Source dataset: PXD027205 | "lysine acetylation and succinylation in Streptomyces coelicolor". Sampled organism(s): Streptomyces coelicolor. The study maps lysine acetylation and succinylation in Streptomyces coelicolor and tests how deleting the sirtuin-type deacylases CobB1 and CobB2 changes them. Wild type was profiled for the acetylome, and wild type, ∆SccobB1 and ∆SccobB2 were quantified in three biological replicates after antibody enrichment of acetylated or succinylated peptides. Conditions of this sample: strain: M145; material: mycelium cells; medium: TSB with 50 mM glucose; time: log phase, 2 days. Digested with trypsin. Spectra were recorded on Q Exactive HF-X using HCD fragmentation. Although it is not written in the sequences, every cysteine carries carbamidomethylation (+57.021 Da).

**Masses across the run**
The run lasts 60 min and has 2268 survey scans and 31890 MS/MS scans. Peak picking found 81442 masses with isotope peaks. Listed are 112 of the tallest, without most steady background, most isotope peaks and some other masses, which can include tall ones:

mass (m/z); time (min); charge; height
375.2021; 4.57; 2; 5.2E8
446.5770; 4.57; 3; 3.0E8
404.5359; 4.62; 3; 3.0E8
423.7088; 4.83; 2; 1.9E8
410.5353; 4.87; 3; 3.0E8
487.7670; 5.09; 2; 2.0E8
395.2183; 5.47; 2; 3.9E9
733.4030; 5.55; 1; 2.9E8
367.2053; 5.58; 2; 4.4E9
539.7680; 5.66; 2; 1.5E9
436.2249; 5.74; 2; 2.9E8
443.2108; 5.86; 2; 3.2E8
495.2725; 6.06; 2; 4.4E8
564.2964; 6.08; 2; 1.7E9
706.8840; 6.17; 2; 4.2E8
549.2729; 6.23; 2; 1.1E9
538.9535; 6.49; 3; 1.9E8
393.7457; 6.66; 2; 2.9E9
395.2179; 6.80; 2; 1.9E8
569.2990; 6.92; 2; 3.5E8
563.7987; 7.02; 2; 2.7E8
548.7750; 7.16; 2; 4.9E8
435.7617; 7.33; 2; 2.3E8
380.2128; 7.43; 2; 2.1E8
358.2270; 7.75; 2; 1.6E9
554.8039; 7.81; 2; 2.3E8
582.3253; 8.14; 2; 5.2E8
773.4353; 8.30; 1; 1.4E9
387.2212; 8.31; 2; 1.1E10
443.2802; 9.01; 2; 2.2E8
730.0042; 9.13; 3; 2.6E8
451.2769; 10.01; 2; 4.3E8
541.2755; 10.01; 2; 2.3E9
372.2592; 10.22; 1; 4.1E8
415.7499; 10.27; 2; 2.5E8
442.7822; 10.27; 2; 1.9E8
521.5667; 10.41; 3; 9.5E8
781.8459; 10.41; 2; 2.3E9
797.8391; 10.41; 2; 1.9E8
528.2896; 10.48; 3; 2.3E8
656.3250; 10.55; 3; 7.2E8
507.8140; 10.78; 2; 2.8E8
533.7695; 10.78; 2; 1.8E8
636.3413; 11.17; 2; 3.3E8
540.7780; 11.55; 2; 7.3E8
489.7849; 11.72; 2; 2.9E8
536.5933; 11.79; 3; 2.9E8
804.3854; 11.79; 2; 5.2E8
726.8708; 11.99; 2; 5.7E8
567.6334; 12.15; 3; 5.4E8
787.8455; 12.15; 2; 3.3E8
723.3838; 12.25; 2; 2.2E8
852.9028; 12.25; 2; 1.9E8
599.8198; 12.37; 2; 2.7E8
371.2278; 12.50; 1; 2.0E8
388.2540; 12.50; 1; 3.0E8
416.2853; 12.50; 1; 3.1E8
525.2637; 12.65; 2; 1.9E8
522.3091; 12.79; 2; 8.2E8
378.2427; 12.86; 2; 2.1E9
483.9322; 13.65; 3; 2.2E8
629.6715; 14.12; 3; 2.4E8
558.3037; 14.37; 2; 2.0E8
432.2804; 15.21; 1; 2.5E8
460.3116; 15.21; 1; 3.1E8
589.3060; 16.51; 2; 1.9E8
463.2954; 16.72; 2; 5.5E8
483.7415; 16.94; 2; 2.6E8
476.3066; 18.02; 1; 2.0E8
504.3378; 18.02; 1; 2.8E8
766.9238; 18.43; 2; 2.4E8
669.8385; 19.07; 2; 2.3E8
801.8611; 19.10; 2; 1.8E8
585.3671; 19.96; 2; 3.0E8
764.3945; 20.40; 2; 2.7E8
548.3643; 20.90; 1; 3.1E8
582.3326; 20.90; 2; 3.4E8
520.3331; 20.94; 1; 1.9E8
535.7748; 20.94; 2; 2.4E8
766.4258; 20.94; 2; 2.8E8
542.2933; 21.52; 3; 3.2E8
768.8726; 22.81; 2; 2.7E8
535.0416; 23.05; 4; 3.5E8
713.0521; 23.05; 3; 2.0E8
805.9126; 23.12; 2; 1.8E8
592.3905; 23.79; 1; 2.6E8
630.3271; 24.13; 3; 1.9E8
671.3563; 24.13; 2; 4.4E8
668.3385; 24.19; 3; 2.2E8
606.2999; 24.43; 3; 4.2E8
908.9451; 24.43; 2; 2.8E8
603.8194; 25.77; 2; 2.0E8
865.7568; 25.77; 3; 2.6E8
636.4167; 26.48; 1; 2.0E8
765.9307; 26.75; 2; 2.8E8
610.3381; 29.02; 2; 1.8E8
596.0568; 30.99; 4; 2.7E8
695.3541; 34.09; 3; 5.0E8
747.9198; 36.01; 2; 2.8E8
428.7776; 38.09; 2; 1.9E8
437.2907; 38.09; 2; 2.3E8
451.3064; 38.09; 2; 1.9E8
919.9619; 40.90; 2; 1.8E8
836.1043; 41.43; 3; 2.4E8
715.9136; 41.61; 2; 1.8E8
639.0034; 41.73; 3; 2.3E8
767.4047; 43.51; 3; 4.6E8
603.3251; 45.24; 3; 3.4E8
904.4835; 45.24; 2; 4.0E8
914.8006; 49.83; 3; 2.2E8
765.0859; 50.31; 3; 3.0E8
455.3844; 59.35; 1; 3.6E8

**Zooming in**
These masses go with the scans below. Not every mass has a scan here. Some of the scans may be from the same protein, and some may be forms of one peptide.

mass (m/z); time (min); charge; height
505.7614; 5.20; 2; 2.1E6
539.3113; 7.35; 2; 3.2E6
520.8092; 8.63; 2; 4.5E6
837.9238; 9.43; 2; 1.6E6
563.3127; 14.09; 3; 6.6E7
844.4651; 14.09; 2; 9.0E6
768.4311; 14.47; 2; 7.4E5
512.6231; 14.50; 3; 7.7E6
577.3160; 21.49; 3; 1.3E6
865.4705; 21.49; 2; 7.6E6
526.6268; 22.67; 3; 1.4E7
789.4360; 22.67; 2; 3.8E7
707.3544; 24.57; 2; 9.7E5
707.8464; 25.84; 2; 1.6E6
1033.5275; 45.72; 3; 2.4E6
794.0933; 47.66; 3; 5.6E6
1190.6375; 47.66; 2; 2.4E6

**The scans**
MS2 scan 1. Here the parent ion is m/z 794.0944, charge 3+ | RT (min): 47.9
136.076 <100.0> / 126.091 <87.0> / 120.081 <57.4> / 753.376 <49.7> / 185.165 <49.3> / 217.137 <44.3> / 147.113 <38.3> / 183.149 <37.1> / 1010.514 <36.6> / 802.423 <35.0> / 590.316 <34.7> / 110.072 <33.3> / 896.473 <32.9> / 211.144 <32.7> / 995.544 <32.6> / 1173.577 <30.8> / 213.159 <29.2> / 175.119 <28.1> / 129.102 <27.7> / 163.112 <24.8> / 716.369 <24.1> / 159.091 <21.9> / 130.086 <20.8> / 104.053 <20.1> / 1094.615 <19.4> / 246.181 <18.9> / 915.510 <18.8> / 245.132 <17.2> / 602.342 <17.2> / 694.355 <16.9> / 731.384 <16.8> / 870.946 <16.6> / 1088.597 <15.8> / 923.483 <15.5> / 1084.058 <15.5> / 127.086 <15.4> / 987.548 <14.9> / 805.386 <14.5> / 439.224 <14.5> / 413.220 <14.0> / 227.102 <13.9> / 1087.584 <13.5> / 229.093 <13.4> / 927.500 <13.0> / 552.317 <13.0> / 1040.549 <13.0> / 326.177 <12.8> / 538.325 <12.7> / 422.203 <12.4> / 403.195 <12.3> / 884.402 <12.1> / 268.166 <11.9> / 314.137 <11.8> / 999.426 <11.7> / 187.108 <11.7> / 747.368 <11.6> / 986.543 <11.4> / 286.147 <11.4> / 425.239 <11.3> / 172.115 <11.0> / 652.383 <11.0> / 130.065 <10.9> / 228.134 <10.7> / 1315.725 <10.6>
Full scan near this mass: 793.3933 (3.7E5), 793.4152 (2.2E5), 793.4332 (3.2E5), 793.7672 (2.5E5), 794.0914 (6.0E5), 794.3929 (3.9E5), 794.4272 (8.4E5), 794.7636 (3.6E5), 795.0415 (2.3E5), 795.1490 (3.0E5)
Ion assignments: 147.113 -> y1 | 246.181 -> y2 | 590.316 -> y6 | 753.376 -> y7 | 923.483 -> y8 | 1010.514 -> y9 | 1173.577 -> y10 | 211.144 -> b2 | 538.325 -> b5 | 896.473 -> b9 | 995.544 -> b10 | 1094.615 -> b11 | 129.102 -> y1-H2O | 130.086 -> y1-NH3 | 183.149 -> a2 | 425.239 -> int(PLDV) | 126.091 -> imm. K(ac)-NH3 | 136.076 -> imm. Y
Top hit: LPLDVSVGDVVLYSK(+42.01)YGGTEVK (99%)
From: Co-chaperonin GroES (groES, P0A345)

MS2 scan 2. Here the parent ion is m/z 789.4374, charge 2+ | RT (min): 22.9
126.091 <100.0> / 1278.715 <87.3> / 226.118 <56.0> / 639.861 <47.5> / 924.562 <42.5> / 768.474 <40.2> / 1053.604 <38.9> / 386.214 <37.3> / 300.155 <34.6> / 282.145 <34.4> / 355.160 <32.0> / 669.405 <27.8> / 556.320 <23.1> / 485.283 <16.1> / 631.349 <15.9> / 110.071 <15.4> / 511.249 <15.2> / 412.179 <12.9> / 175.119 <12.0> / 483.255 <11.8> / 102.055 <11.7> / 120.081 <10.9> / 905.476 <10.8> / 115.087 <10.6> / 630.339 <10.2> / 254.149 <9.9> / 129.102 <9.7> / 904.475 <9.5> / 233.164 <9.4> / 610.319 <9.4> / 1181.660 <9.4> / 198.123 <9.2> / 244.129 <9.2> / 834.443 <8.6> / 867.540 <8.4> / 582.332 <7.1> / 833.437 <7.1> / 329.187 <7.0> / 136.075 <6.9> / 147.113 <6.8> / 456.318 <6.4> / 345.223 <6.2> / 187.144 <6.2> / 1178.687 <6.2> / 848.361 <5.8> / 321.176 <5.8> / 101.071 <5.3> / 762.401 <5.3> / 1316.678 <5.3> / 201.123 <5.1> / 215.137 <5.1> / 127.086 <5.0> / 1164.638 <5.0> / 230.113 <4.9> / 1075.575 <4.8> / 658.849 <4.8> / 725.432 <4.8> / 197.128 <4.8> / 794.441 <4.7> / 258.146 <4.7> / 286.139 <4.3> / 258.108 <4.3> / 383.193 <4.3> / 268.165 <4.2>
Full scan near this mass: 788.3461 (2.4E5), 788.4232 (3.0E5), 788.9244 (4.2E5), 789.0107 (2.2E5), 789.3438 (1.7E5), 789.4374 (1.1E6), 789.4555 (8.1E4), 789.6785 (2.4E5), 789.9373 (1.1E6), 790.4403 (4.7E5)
Ion assignments: 175.119 -> y1 | 386.214 -> y4 | 485.283 -> y5 | 556.320 -> y6 | 669.405 -> y7 | 768.474 -> y8 | 867.540 -> y9 | 924.562 -> y10 | 1053.604 -> y11 | 1181.660 -> y12 | 1278.715 -> y13 | 639.861 -> y13++ | 300.155 -> b2 | 1164.638 -> y12-NH3 | 582.332 -> y12-H2O++ | 631.349 -> y13-NH3++ | 282.145 -> b2-H2O | 1075.575 -> b10-H2O | 102.055 -> a1 | 198.123 -> int(PQ-CO) | 226.118 -> int(PQ) | 230.113 -> int(QE-CO) | 254.149 -> int(VGP) | 258.108 -> int(QE) | 268.165 -> int(K(+42.01)P) | 286.139 -> int(EGV) | 355.160 -> int(PQE) | 511.249 -> int(PQEGV) | 610.319 -> int(PQEGVV) | 101.071 -> imm. Q | 126.091 -> imm. K(ac)-NH3
Top hit: EK(+42.01)PQEGVVLAVGPGR (99%)
From: Co-chaperonin GroES (groES, P0A345)

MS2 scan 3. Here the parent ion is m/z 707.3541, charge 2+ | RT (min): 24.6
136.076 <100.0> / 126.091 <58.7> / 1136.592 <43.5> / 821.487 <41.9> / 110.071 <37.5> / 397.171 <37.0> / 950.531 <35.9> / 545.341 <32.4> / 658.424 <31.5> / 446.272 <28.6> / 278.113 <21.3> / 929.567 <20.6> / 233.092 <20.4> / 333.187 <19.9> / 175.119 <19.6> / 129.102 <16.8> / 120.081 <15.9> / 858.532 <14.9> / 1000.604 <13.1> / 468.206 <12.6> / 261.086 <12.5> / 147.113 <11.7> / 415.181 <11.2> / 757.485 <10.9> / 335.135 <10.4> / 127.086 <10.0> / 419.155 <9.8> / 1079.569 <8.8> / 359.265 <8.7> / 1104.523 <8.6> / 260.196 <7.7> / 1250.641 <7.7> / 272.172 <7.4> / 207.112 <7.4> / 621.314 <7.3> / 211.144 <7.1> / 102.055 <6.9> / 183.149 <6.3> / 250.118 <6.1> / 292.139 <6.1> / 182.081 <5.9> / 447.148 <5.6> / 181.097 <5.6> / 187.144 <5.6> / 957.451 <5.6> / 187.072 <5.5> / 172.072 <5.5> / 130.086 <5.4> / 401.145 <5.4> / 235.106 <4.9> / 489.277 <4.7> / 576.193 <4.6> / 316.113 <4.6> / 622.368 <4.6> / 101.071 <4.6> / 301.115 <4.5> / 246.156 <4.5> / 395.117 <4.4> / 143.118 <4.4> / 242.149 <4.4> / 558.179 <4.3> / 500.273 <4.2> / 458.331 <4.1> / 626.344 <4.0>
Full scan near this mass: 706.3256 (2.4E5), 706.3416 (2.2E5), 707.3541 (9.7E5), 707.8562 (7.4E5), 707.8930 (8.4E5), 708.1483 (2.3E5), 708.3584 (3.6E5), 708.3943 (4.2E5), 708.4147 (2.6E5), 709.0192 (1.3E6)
Ion assignments: 175.119 -> y1 | 246.156 -> y2 | 333.187 -> y3 | 446.272 -> y4 | 545.341 -> y5 | 658.424 -> y6 | 821.487 -> y7 | 950.531 -> y8 | 1079.569 -> y9 | 1136.592 -> y10 | 1250.641 -> y11 | 278.113 -> b2 | 335.135 -> b3 | 261.086 -> b2-NH3 | 447.148 -> b4-NH3 | 576.193 -> b5-NH3 | 250.118 -> a2 | 172.072 -> int(NG) | 187.072 -> int(GE) | 301.115 -> int(NGE) | 316.113 -> int(GEE) | 102.055 -> imm. E | 136.076 -> imm. Y
Top hit: YNGEEYLVLSAR (99%)
From: Co-chaperonin GroES (groES, P0A345)

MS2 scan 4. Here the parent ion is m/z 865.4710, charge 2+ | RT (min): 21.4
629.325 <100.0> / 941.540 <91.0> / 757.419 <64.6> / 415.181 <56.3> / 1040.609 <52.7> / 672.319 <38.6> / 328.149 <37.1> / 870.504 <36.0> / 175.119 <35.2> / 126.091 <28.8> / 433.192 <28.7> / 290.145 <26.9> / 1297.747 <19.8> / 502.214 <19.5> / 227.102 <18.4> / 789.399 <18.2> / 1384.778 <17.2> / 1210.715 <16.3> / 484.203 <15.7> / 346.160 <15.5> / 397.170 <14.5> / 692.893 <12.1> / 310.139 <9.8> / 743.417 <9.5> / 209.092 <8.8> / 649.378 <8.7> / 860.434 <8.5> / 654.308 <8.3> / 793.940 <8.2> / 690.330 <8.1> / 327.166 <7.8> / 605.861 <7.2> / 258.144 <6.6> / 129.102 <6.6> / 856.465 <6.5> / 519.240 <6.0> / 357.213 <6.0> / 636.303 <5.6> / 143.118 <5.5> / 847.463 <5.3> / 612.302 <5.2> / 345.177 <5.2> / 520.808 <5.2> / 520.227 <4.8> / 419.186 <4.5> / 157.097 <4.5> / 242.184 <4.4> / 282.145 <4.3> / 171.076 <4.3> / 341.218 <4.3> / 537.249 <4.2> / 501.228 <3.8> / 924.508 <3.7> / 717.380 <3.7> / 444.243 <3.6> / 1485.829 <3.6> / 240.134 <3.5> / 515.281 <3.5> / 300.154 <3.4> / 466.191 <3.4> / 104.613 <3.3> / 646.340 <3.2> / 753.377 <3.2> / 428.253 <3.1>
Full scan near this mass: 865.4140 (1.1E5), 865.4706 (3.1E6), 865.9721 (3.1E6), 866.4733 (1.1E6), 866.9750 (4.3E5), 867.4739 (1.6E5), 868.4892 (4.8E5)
Ion assignments: 175.119 -> y1 | 290.145 -> y2 | 419.186 -> y3 | 629.325 -> y5 | 757.419 -> y6 | 870.504 -> y7 | 941.540 -> y8 | 1040.609 -> y9 | 520.808 -> y9++ | 1210.715 -> y10 | 605.861 -> y10++ | 1297.747 -> y11 | 649.378 -> y11++ | 1384.778 -> y12 | 692.893 -> y12++ | 1485.829 -> y13 | 743.417 -> y13++ | 793.940 -> y14++ | 346.160 -> b3 | 433.192 -> b4 | 520.227 -> b5 | 690.330 -> b6 | 789.399 -> b7 | 860.434 -> b8 | 612.302 -> y5-NH3 | 924.508 -> y8-NH3 | 227.102 -> b2-H2O | 328.149 -> b3-H2O | 415.181 -> b4-H2O | 502.214 -> b5-H2O | 672.319 -> b6-H2O | 856.465 -> precursor-H2O++ | 240.134 -> int(SK(+42.01)-H2O) | 242.184 -> int(IK) | 258.144 -> int(SK(+42.01)) | 327.166 -> int(SSK(+42.01)-H2O) | 341.218 -> int(K(+42.01)VA) | 345.177 -> int(SSK(+42.01)) | 357.213 -> int(SK(+42.01)V) | 428.253 -> int(SK(+42.01)VA) | 444.243 -> int(SSK(+42.01)V) | 126.091 -> imm. K(ac)-NH3 | 143.118 -> imm. K(ac)
Top hit: (+42.01)-TTTSSK(+42.01)VAIKPLEDR (99%)
From: Co-chaperonin GroES (groES, P0A345)

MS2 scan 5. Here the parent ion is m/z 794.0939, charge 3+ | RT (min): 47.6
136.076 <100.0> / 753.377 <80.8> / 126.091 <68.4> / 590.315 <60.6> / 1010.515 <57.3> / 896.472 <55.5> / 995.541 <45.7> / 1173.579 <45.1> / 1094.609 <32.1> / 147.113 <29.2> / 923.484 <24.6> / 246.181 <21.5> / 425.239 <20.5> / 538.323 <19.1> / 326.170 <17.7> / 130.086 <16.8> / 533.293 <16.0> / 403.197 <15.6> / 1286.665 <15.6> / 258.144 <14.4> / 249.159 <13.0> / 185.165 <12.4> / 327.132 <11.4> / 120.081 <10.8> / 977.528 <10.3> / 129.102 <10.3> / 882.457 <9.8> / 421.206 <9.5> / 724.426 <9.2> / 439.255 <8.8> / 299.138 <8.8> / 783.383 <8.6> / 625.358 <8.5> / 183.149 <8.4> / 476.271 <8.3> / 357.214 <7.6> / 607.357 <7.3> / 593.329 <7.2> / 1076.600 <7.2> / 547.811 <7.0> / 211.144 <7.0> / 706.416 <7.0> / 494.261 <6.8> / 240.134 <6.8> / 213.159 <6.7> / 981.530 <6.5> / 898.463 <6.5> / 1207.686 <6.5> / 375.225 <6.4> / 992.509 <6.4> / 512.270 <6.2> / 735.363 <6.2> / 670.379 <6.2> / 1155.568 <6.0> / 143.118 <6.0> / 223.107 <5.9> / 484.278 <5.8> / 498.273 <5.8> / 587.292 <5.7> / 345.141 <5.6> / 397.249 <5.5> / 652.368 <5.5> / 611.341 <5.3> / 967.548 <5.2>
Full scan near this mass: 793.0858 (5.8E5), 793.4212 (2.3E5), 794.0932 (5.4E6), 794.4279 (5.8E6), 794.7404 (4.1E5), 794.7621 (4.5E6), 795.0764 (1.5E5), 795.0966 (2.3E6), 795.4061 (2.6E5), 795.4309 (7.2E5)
Same precursor as scan 1 and at about the same time. The peaks in common include that scan's b11, y1, y2, y6, y7, y8, y9 and y10.
Ion assignments: 147.113 -> y1 | 246.181 -> y2 | 375.225 -> y3 | 476.271 -> y4 | 533.293 -> y5 | 590.315 -> y6 | 753.377 -> y7 | 923.484 -> y8 | 1010.515 -> y9 | 1173.579 -> y10 | 587.292 -> y10++ | 1286.665 -> y11 | 211.144 -> b2 | 439.255 -> b4 | 538.323 -> b5 | 625.358 -> b6 | 724.426 -> b7 | 896.472 -> b9 | 995.541 -> b10 | 1094.609 -> b11 | 1207.686 -> b12 | 129.102 -> y1-H2O | 130.086 -> y1-NH3 | 357.214 -> y3-H2O | 258.144 -> y5-H2O++ | 735.363 -> y7-H2O | 992.509 -> y9-H2O | 1155.568 -> y10-H2O | 706.416 -> b7-H2O | 977.528 -> b10-H2O | 1076.600 -> b11-H2O | 183.149 -> a2 | 967.548 -> a10 | 185.165 -> int(VL-CO) | 213.159 -> int(VL) | 326.170 -> int(PLD) | 345.141 -> int(GGTE) | 403.197 -> int(YSK(+42.01)-H2O) | 421.206 -> int(YSK(+42.01)) | 425.239 -> int(PLDV) | 512.270 -> int(PLDVS) | 611.341 -> int(PLDVSV) | 126.091 -> imm. K(ac)-NH3 | 136.076 -> imm. Y | 143.118 -> imm. K(ac)
Top hit: LPLDVSVGDVVLYSK(+42.01)YGGTEVK (99%)
From: Co-chaperonin GroES (groES, P0A345)

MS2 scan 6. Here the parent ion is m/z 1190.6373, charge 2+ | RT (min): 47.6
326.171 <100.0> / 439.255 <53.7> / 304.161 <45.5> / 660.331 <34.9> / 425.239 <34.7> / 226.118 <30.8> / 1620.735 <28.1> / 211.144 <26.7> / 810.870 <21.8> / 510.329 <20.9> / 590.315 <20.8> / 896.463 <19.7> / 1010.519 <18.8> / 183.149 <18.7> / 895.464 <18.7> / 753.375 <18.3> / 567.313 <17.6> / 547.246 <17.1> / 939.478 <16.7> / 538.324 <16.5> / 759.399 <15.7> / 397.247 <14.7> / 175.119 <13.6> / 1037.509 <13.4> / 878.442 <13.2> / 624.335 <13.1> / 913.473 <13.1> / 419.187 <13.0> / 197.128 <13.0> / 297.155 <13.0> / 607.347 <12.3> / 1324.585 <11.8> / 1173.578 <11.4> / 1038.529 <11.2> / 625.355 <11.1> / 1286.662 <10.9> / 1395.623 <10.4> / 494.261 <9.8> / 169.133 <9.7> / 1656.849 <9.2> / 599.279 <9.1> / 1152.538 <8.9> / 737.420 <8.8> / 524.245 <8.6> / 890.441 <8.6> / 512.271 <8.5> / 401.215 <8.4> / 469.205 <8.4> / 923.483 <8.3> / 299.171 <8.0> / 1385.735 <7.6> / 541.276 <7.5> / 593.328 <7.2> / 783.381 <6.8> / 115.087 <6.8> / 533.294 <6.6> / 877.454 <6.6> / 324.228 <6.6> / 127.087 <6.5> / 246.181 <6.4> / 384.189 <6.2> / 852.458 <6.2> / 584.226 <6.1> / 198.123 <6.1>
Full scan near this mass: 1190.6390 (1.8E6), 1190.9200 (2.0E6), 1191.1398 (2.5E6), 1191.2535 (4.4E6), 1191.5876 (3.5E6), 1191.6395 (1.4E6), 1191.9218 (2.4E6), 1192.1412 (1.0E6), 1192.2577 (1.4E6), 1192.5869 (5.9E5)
The same neutral mass as scan 5, at another charge and at about the same time. Shared peaks include scan 5's y2, y5, y6, y7, y8, y9, y10 and y11.
Ion assignments: 246.181 -> y2 | 533.294 -> y5 | 590.315 -> y6 | 753.375 -> y7 | 923.483 -> y8 | 1010.519 -> y9 | 1173.578 -> y10 | 1286.662 -> y11 | 1385.735 -> y12 | 1656.849 -> y15 | 211.144 -> b2 | 324.228 -> b3 | 439.255 -> b4 | 538.324 -> b5 | 625.355 -> b6 | 607.347 -> b6-H2O | 183.149 -> a2 | 510.329 -> a5 | 326.171 -> int(PLD) | 425.239 -> int(PLDV) | 512.271 -> int(PLDVS)
Top hit: LPLDVSVGDVVLYSK(+42.01)YGGTEVK (99%)
From: Co-chaperonin GroES (groES, P0A345)

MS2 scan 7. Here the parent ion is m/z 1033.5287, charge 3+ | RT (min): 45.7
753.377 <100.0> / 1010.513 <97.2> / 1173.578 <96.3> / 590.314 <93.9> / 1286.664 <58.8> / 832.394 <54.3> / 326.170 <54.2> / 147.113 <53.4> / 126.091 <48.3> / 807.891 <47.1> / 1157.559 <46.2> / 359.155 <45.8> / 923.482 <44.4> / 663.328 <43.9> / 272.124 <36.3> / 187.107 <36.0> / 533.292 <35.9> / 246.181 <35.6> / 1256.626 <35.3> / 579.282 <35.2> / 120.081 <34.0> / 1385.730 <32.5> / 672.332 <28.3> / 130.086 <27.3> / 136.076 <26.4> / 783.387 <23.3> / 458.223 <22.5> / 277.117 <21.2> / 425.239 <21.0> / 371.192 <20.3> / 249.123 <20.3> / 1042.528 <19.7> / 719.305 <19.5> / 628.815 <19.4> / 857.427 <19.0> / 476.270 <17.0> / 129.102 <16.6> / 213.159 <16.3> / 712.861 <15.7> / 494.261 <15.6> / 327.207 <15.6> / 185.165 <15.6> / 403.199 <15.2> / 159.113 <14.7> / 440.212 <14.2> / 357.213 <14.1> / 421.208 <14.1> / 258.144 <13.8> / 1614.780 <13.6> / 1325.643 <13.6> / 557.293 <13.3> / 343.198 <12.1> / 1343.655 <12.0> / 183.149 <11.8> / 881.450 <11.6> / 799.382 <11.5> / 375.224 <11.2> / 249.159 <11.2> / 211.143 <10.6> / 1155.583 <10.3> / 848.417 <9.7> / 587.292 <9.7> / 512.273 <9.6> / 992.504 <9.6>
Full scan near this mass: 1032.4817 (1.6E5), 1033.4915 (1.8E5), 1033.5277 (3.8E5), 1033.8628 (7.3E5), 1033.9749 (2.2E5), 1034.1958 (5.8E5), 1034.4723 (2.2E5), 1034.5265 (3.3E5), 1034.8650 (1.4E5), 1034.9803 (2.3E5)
Against scan 1, this peptide measures about 718.30 Da heavier. Recurring here: that scan's y1, y2, y6, y7, y8, y9 and y10. Shifted by that mass: that scan's b5 to 1256.626 (b11 here), b9 to 1614.780 (b15 here).
Ion assignments: 147.113 -> y1 | 246.181 -> y2 | 375.224 -> y3 | 476.270 -> y4 | 533.292 -> y5 | 590.314 -> y6 | 753.377 -> y7 | 923.482 -> y8 | 1010.513 -> y9 | 1173.578 -> y10 | 587.292 -> y10++ | 1286.664 -> y11 | 1385.730 -> y12 | 277.117 -> b2 | 719.305 -> b6 | 832.394 -> b7 | 1042.528 -> b9 | 1157.559 -> b10 | 579.282 -> b10++ | 1256.626 -> b11 | 628.815 -> b11++ | 1343.655 -> b12 | 672.332 -> b12++ | 1614.780 -> b15 | 807.891 -> b15++ | 857.427 -> b16++ | 129.102 -> y1-H2O | 130.086 -> y1-NH3 | 357.213 -> y3-H2O | 258.144 -> y5-H2O++ | 992.504 -> y9-H2O | 1325.643 -> b12-H2O | 663.328 -> b12-H2O++ | 712.861 -> b13-H2O++ | 799.382 -> b15-NH3++ | 848.417 -> b16-H2O++ | 249.123 -> a2 | 159.113 -> int(VS-CO) | 183.149 -> int(LP-CO) | 185.165 -> int(VL-CO) | 187.107 -> int(VS) | 211.143 -> int(LP) | 213.159 -> int(VL) | 272.124 -> int(VGD) | 326.170 -> int(PLD) | 343.198 -> int(VSVG) | 359.155 -> int(SVGD) | 371.192 -> int(VGDV) | 403.199 -> int(YSK(+42.01)-H2O) | 421.208 -> int(YSK(+42.01)) | 425.239 -> int(PLDV) | 512.273 -> int(PLDVS) | 120.081 -> imm. F | 126.091 -> imm. K(ac)-NH3 | 136.076 -> imm. Y
Top hit: FEDGNRLPLDVSVGDVVLYSK(+42.01)YGGTEVK (99%)
From: Co-chaperonin GroES (groES, P0A345)

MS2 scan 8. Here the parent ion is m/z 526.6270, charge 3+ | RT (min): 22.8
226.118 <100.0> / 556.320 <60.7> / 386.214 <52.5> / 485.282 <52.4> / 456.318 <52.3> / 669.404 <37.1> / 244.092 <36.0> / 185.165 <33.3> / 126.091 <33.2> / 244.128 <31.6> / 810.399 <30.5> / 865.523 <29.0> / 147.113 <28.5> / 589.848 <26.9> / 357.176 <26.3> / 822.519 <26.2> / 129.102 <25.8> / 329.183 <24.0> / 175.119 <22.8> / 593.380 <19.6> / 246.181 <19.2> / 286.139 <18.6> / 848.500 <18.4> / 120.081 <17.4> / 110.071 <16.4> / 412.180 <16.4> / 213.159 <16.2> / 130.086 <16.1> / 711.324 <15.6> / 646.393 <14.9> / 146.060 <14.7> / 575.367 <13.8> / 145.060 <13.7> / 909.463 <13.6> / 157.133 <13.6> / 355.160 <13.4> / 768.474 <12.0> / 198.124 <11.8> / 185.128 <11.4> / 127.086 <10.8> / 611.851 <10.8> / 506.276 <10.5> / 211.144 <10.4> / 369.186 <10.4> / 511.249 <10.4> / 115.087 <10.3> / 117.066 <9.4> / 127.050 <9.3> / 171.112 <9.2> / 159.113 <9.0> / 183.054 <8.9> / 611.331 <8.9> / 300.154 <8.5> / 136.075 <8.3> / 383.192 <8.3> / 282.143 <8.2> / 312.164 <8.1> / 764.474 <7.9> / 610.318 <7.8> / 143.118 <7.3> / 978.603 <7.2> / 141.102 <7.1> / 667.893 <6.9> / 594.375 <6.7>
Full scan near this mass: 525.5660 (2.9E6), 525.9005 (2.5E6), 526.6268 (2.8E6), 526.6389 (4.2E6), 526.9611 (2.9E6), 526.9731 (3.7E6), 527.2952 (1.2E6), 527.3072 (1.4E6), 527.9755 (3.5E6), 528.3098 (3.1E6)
The same neutral mass as scan 2, at another charge and at about the same time. The peaks in common include scan 2's b2, y1, y4, y5, y6, y7 and y8.
Ion assignments: 175.119 -> y1 | 386.214 -> y4 | 485.282 -> y5 | 556.320 -> y6 | 669.404 -> y7 | 768.474 -> y8 | 300.154 -> b2 | 711.324 -> b6 | 810.399 -> b7 | 909.463 -> b8 | 312.164 -> y3-NH3 | 369.186 -> y4-NH3 | 282.143 -> b2-H2O | 286.139 -> int(EGV) | 355.160 -> int(PQE) | 412.180 -> int(PQEG) | 511.249 -> int(PQEGV) | 610.318 -> int(PQEGVV) | 126.091 -> imm. K(ac)-NH3 | 143.118 -> imm. K(ac)
Top hit: EK(+42.01)PQEGVVLAVGPGR (99%)
From: Co-chaperonin GroES (groES, P0A345)

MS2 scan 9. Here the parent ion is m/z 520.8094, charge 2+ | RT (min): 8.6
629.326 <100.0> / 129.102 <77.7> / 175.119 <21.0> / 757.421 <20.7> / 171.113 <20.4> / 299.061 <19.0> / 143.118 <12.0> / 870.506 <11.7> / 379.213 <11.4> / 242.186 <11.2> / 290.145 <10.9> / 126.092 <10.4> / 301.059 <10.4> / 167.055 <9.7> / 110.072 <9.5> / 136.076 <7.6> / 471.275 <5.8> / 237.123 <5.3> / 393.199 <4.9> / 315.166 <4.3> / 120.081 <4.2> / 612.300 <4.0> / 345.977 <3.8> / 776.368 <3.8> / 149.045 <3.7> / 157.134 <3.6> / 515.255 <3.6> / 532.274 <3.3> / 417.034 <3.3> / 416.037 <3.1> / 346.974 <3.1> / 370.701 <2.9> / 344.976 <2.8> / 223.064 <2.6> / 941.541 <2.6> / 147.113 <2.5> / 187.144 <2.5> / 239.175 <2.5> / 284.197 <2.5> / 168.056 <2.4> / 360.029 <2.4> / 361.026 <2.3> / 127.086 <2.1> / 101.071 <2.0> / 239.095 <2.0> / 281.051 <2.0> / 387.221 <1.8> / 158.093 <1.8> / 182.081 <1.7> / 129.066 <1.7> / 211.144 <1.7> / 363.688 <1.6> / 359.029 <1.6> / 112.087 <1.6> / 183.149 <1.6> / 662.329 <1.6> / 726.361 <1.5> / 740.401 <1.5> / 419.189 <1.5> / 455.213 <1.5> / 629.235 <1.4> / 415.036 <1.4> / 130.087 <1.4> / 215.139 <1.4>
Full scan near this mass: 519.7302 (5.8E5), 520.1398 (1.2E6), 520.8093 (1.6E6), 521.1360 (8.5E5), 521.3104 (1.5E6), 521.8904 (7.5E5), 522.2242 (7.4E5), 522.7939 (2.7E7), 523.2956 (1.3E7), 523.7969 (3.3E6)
Against scan 4, the neutral mass is about 689.32 Da lighter. Recurring here: that scan's y1, y2, y3, y5, y6, y7 and y8. Moved by the same mass: that scan's b8 to 171.113 (b2 here).
Ion assignments: 175.119 -> y1 | 290.145 -> y2 | 419.189 -> y3 | 532.274 -> y4 | 629.326 -> y5 | 315.166 -> y5++ | 757.421 -> y6 | 379.213 -> y6++ | 870.506 -> y7 | 941.541 -> y8 | 471.275 -> y8++ | 171.113 -> b2 | 284.197 -> b3 | 158.093 -> y1-NH3 | 612.300 -> y5-NH3 | 740.401 -> y6-NH3 | 370.701 -> y6-NH3++ | 143.118 -> a2 | 183.149 -> int(PL-CO) | 211.144 -> int(PL) | 242.186 -> int(IK) | 455.213 -> int(PLED) | 112.087 -> imm. R-NH3
Top hit: VAIKPLEDR (99%)
From: Co-chaperonin GroES (groES, P0A345)

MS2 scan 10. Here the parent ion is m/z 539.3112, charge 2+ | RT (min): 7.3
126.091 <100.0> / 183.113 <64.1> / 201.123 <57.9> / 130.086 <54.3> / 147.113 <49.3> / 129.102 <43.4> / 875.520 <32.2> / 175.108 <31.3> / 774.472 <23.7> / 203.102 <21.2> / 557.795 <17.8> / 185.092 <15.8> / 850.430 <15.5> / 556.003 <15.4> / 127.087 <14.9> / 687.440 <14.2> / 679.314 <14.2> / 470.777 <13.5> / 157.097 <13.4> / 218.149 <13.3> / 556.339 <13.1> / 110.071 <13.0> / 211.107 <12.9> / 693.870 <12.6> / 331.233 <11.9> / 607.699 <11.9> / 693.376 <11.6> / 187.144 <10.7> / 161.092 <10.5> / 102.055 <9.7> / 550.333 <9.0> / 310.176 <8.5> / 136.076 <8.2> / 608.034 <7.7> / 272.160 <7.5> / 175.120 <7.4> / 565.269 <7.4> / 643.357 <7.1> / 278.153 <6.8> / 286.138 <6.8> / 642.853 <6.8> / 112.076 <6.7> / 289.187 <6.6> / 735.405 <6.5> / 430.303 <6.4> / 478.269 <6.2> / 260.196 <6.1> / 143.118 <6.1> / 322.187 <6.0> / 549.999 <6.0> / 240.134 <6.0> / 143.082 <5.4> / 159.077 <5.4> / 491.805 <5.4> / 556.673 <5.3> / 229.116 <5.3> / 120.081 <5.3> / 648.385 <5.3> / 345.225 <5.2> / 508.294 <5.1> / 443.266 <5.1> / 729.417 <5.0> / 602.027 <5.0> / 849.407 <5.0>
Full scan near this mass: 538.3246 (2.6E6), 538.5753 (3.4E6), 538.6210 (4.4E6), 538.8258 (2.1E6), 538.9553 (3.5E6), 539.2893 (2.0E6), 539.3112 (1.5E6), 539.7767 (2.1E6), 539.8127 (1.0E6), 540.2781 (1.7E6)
Ion assignments: 147.113 -> y1 | 260.196 -> y2 | 331.233 -> y3 | 430.303 -> y4 | 687.440 -> y6 | 774.472 -> y7 | 875.520 -> y8 | 203.102 -> b2 | 129.102 -> y1-H2O | 130.086 -> y1-NH3 | 185.092 -> b2-H2O | 286.138 -> b3-H2O | 175.108 -> a2 | 126.091 -> imm. K(ac)-NH3 | 143.118 -> imm. K(ac)
Top hit: TTTSSK(+42.01)VAIK (99%)
From: Co-chaperonin GroES (groES, P0A345)

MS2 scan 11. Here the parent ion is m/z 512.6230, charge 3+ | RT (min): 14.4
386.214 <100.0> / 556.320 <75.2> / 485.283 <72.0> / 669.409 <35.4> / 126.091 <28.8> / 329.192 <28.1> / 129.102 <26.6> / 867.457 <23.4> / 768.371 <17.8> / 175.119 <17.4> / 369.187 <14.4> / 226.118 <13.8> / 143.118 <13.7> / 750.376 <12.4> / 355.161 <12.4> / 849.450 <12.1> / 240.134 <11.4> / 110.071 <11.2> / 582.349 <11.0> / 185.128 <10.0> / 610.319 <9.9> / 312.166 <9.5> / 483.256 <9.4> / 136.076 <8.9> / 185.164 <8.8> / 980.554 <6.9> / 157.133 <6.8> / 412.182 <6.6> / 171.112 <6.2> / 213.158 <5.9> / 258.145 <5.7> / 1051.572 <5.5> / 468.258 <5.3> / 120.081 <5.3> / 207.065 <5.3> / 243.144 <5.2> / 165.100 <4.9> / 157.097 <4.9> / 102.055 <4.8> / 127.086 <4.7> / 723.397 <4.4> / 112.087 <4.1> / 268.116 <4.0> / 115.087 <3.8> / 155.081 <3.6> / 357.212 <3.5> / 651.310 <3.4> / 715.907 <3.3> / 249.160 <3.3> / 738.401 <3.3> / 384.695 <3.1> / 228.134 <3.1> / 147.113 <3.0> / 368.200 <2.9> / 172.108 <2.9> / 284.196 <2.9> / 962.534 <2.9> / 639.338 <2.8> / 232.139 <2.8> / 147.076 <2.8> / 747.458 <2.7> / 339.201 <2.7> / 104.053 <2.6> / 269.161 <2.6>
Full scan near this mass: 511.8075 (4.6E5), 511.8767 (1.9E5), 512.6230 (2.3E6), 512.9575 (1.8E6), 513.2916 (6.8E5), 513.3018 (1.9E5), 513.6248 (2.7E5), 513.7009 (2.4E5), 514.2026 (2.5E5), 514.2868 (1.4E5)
Relative to scan 8, the neutral mass is about 42.01 Da lighter. The peaks in common include that scan's y1, y4, y5, y6 and y7. Shifted by that mass: scan 8's b2 to 258.145, b8 to 867.457.
Ion assignments: 175.119 -> y1 | 232.139 -> y2 | 329.192 -> y3 | 165.100 -> y3++ | 386.214 -> y4 | 485.283 -> y5 | 243.144 -> y5++ | 556.320 -> y6 | 669.409 -> y7 | 258.145 -> b2 | 483.256 -> b4 | 384.695 -> b7++ | 867.457 -> b8 | 1051.572 -> b10 | 312.166 -> y3-NH3 | 369.187 -> y4-NH3 | 468.258 -> y5-NH3 | 240.134 -> b2-H2O | 651.310 -> b6-H2O | 750.376 -> b7-H2O | 849.450 -> b8-H2O | 962.534 -> b9-H2O | 102.055 -> a1 | 127.086 -> int(GP-CO) | 129.102 -> int(GV-CO) | 143.118 -> int(AV-CO) | 155.081 -> int(GP) | 157.097 -> int(GV) | 157.133 -> int(LA-CO) | 171.112 -> int(AV) | 185.128 -> int(LA) | 185.164 -> int(VL-CO) | 213.158 -> int(VL) | 226.118 -> int(PQ) | 228.134 -> int(AVG) | 284.196 -> int(VLA) | 355.161 -> int(PQE) | 412.182 -> int(PQEG) | 610.319 -> int(PQEGVV) | 112.087 -> imm. R-NH3
Top hit: EKPQEGVVLAVGPGR (99%)
From: Co-chaperonin GroES (groES, P0A345)

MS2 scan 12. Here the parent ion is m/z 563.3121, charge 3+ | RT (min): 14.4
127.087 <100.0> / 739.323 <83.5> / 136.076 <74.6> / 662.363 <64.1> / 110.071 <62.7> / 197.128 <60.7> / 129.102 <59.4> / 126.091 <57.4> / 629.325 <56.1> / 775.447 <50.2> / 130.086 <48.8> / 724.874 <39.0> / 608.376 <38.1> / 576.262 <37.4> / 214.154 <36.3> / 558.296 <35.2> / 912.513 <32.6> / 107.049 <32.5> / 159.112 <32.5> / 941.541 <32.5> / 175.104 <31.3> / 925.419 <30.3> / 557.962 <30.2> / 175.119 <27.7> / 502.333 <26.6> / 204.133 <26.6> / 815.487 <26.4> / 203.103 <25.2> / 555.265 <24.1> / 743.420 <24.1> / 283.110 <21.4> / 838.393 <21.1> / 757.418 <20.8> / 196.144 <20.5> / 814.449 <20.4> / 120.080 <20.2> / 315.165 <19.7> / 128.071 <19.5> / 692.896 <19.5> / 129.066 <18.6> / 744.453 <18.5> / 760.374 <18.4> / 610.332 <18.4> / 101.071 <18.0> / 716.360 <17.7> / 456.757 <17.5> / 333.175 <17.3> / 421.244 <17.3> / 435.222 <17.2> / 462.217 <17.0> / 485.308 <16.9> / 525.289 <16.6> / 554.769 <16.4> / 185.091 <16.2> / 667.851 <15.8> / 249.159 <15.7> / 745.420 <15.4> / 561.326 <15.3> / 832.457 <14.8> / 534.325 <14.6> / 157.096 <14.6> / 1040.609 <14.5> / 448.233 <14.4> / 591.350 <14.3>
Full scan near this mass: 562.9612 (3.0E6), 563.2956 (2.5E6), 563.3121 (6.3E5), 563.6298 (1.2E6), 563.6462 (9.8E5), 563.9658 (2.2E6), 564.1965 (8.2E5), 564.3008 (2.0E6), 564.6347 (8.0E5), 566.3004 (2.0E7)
Compared with scan 4, the neutral mass is about 42.01 Da lighter. Recurring here: that scan's y1, y5, y6, y8, y9, y12++ and y13++.
Ion assignments: 175.119 -> y1 | 629.325 -> y5 | 315.165 -> y5++ | 757.418 -> y6 | 941.541 -> y8 | 1040.609 -> y9 | 692.896 -> y12++ | 743.420 -> y13++ | 203.103 -> b2 | 185.091 -> b2-H2O | 126.091 -> imm. K(ac)-NH3
Top hit: TTTSSK(+42.01)VAIKPLEDR (90%)
From: Co-chaperonin GroES (groES, P0A345)

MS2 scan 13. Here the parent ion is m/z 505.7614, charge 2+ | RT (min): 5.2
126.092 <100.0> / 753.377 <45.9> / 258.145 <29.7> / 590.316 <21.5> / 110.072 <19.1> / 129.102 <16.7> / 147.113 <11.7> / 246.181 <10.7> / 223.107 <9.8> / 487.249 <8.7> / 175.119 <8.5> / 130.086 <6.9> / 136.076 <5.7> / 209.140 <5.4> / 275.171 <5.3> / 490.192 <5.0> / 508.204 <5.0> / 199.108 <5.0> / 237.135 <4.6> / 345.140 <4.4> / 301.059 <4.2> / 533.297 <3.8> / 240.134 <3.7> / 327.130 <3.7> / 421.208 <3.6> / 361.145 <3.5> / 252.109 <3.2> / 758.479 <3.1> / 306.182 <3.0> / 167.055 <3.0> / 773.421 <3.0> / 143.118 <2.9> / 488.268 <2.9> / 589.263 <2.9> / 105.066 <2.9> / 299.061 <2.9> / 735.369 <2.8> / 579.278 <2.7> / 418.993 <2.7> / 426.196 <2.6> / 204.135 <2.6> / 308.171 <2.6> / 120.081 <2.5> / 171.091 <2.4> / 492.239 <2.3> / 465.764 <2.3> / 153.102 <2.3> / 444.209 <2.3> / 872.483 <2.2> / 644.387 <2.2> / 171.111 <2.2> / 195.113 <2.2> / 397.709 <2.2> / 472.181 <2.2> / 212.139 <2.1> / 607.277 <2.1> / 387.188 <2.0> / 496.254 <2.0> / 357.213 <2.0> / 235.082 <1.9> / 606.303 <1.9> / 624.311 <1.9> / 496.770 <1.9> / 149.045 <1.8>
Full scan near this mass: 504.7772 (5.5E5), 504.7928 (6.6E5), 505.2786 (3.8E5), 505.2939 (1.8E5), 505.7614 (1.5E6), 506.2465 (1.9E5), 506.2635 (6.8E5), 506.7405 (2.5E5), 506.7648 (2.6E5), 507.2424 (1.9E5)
Relative to scan 5, this peptide measures about 1369.75 Da lighter. The peaks in common include scan 5's y1, y2, y5, y6 and y7.
Ion assignments: 147.113 -> y1 | 246.181 -> y2 | 533.297 -> y5 | 590.316 -> y6 | 753.377 -> y7 | 258.145 -> b2 | 421.208 -> b3 | 129.102 -> y1-H2O | 130.086 -> y1-NH3 | 357.213 -> y3-H2O | 735.369 -> y7-H2O | 240.134 -> b2-H2O | 345.140 -> int(GGTE) | 387.188 -> int(GTEV) | 126.092 -> imm. K(ac)-NH3 | 136.076 -> imm. Y | 143.118 -> imm. K(ac)
Top hit: SK(+42.01)YGGTEVK (99%)
From: Co-chaperonin GroES (groES, P0A345)

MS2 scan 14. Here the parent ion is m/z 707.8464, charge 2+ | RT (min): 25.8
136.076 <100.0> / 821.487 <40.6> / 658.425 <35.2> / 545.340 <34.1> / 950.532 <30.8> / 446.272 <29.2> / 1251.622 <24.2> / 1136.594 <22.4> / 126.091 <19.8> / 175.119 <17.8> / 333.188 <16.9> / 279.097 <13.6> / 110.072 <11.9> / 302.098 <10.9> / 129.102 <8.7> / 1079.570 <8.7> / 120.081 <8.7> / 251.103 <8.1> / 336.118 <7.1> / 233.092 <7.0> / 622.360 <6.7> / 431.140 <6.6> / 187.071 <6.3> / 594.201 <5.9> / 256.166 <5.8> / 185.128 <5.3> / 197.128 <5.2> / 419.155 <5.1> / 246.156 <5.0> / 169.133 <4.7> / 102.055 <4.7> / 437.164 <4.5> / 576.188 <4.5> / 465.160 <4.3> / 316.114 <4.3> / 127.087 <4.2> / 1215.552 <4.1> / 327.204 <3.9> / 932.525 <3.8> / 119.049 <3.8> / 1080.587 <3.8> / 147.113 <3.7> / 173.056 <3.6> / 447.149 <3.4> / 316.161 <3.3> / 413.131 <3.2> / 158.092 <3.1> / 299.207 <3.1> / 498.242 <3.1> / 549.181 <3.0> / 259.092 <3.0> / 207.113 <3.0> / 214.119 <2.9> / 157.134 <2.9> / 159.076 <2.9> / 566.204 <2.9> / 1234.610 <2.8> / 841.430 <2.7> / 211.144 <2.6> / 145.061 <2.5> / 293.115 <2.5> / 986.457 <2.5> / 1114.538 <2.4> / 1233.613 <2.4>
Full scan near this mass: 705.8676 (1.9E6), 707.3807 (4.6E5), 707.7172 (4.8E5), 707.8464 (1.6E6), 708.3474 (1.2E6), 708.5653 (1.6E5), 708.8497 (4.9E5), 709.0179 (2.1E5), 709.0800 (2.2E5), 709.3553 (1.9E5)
Compared with scan 3, the neutral mass is about 0.98 Da heavier. Shared peaks include scan 3's y3, y4, y5, y6, y7, y8, y9 and y10. Moved by the same mass: scan 3's b2 to 279.097, b3 to 336.118, y11 to 1251.622.
Ion assignments: 175.119 -> y1 | 246.156 -> y2 | 333.188 -> y3 | 446.272 -> y4 | 545.340 -> y5 | 658.425 -> y6 | 821.487 -> y7 | 950.532 -> y8 | 1079.570 -> y9 | 1136.594 -> y10 | 1251.622 -> y11 | 279.097 -> b2 | 336.118 -> b3 | 465.160 -> b4 | 594.201 -> b5 | 158.092 -> y1-NH3 | 316.161 -> y3-NH3 | 932.525 -> y8-H2O | 1233.613 -> y11-H2O | 447.149 -> b4-H2O | 576.188 -> b5-H2O | 251.103 -> a2 | 437.164 -> a4 | 145.061 -> int(N(+0.98)G-CO) | 159.076 -> int(SA) | 173.056 -> int(N(+0.98)G) | 187.071 -> int(GE) | 259.092 -> int(EE) | 293.115 -> int(EY) | 302.098 -> int(N(+0.98)GE) | 316.114 -> int(GEE) | 431.140 -> int(N(+0.98)GEE) | 102.055 -> imm. E | 136.076 -> imm. Y | 1234.610 -> y11-H2O 13C
Top hit: YN(+0.98)GEEYLVLSAR (99%)
From: Co-chaperonin GroES (groES, P0A345)

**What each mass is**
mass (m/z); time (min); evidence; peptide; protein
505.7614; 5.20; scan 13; SK(+42.01)YGGTEVK; groES
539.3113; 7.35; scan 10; TTTSSK(+42.01)VAIK; groES
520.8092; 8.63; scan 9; VAIKPLEDR; groES
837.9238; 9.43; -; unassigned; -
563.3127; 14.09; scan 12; TTTSSK(+42.01)VAIKPLEDR; groES
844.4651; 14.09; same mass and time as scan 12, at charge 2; TTTSSK(+42.01)VAIKPLEDR; groES
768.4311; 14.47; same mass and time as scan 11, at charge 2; EKPQEGVVLAVGPGR; groES
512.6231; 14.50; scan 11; EKPQEGVVLAVGPGR; groES
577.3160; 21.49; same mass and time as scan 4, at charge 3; (+42.01)-TTTSSK(+42.01)VAIKPLEDR; groES
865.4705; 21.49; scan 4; (+42.01)-TTTSSK(+42.01)VAIKPLEDR; groES
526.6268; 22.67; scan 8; EK(+42.01)PQEGVVLAVGPGR; groES
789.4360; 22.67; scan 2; EK(+42.01)PQEGVVLAVGPGR; groES
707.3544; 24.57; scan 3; YNGEEYLVLSAR; groES
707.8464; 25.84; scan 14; YN(+0.98)GEEYLVLSAR; groES
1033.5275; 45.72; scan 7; FEDGNRLPLDVSVGDVVLYSK(+42.01)YGGTEVK; groES
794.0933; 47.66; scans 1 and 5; LPLDVSVGDVVLYSK(+42.01)YGGTEVK; groES
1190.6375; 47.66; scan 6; LPLDVSVGDVVLYSK(+42.01)YGGTEVK; groES

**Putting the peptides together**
- Scans 1, 2, 3, 4, 5, 6, 7, 8, 9, 10, 11, 12, 13 and 14: 8 peptides of Co-chaperonin GroES (groES, P0A345). These scans cover residues 2-16 and 40-94 of its 102 residues.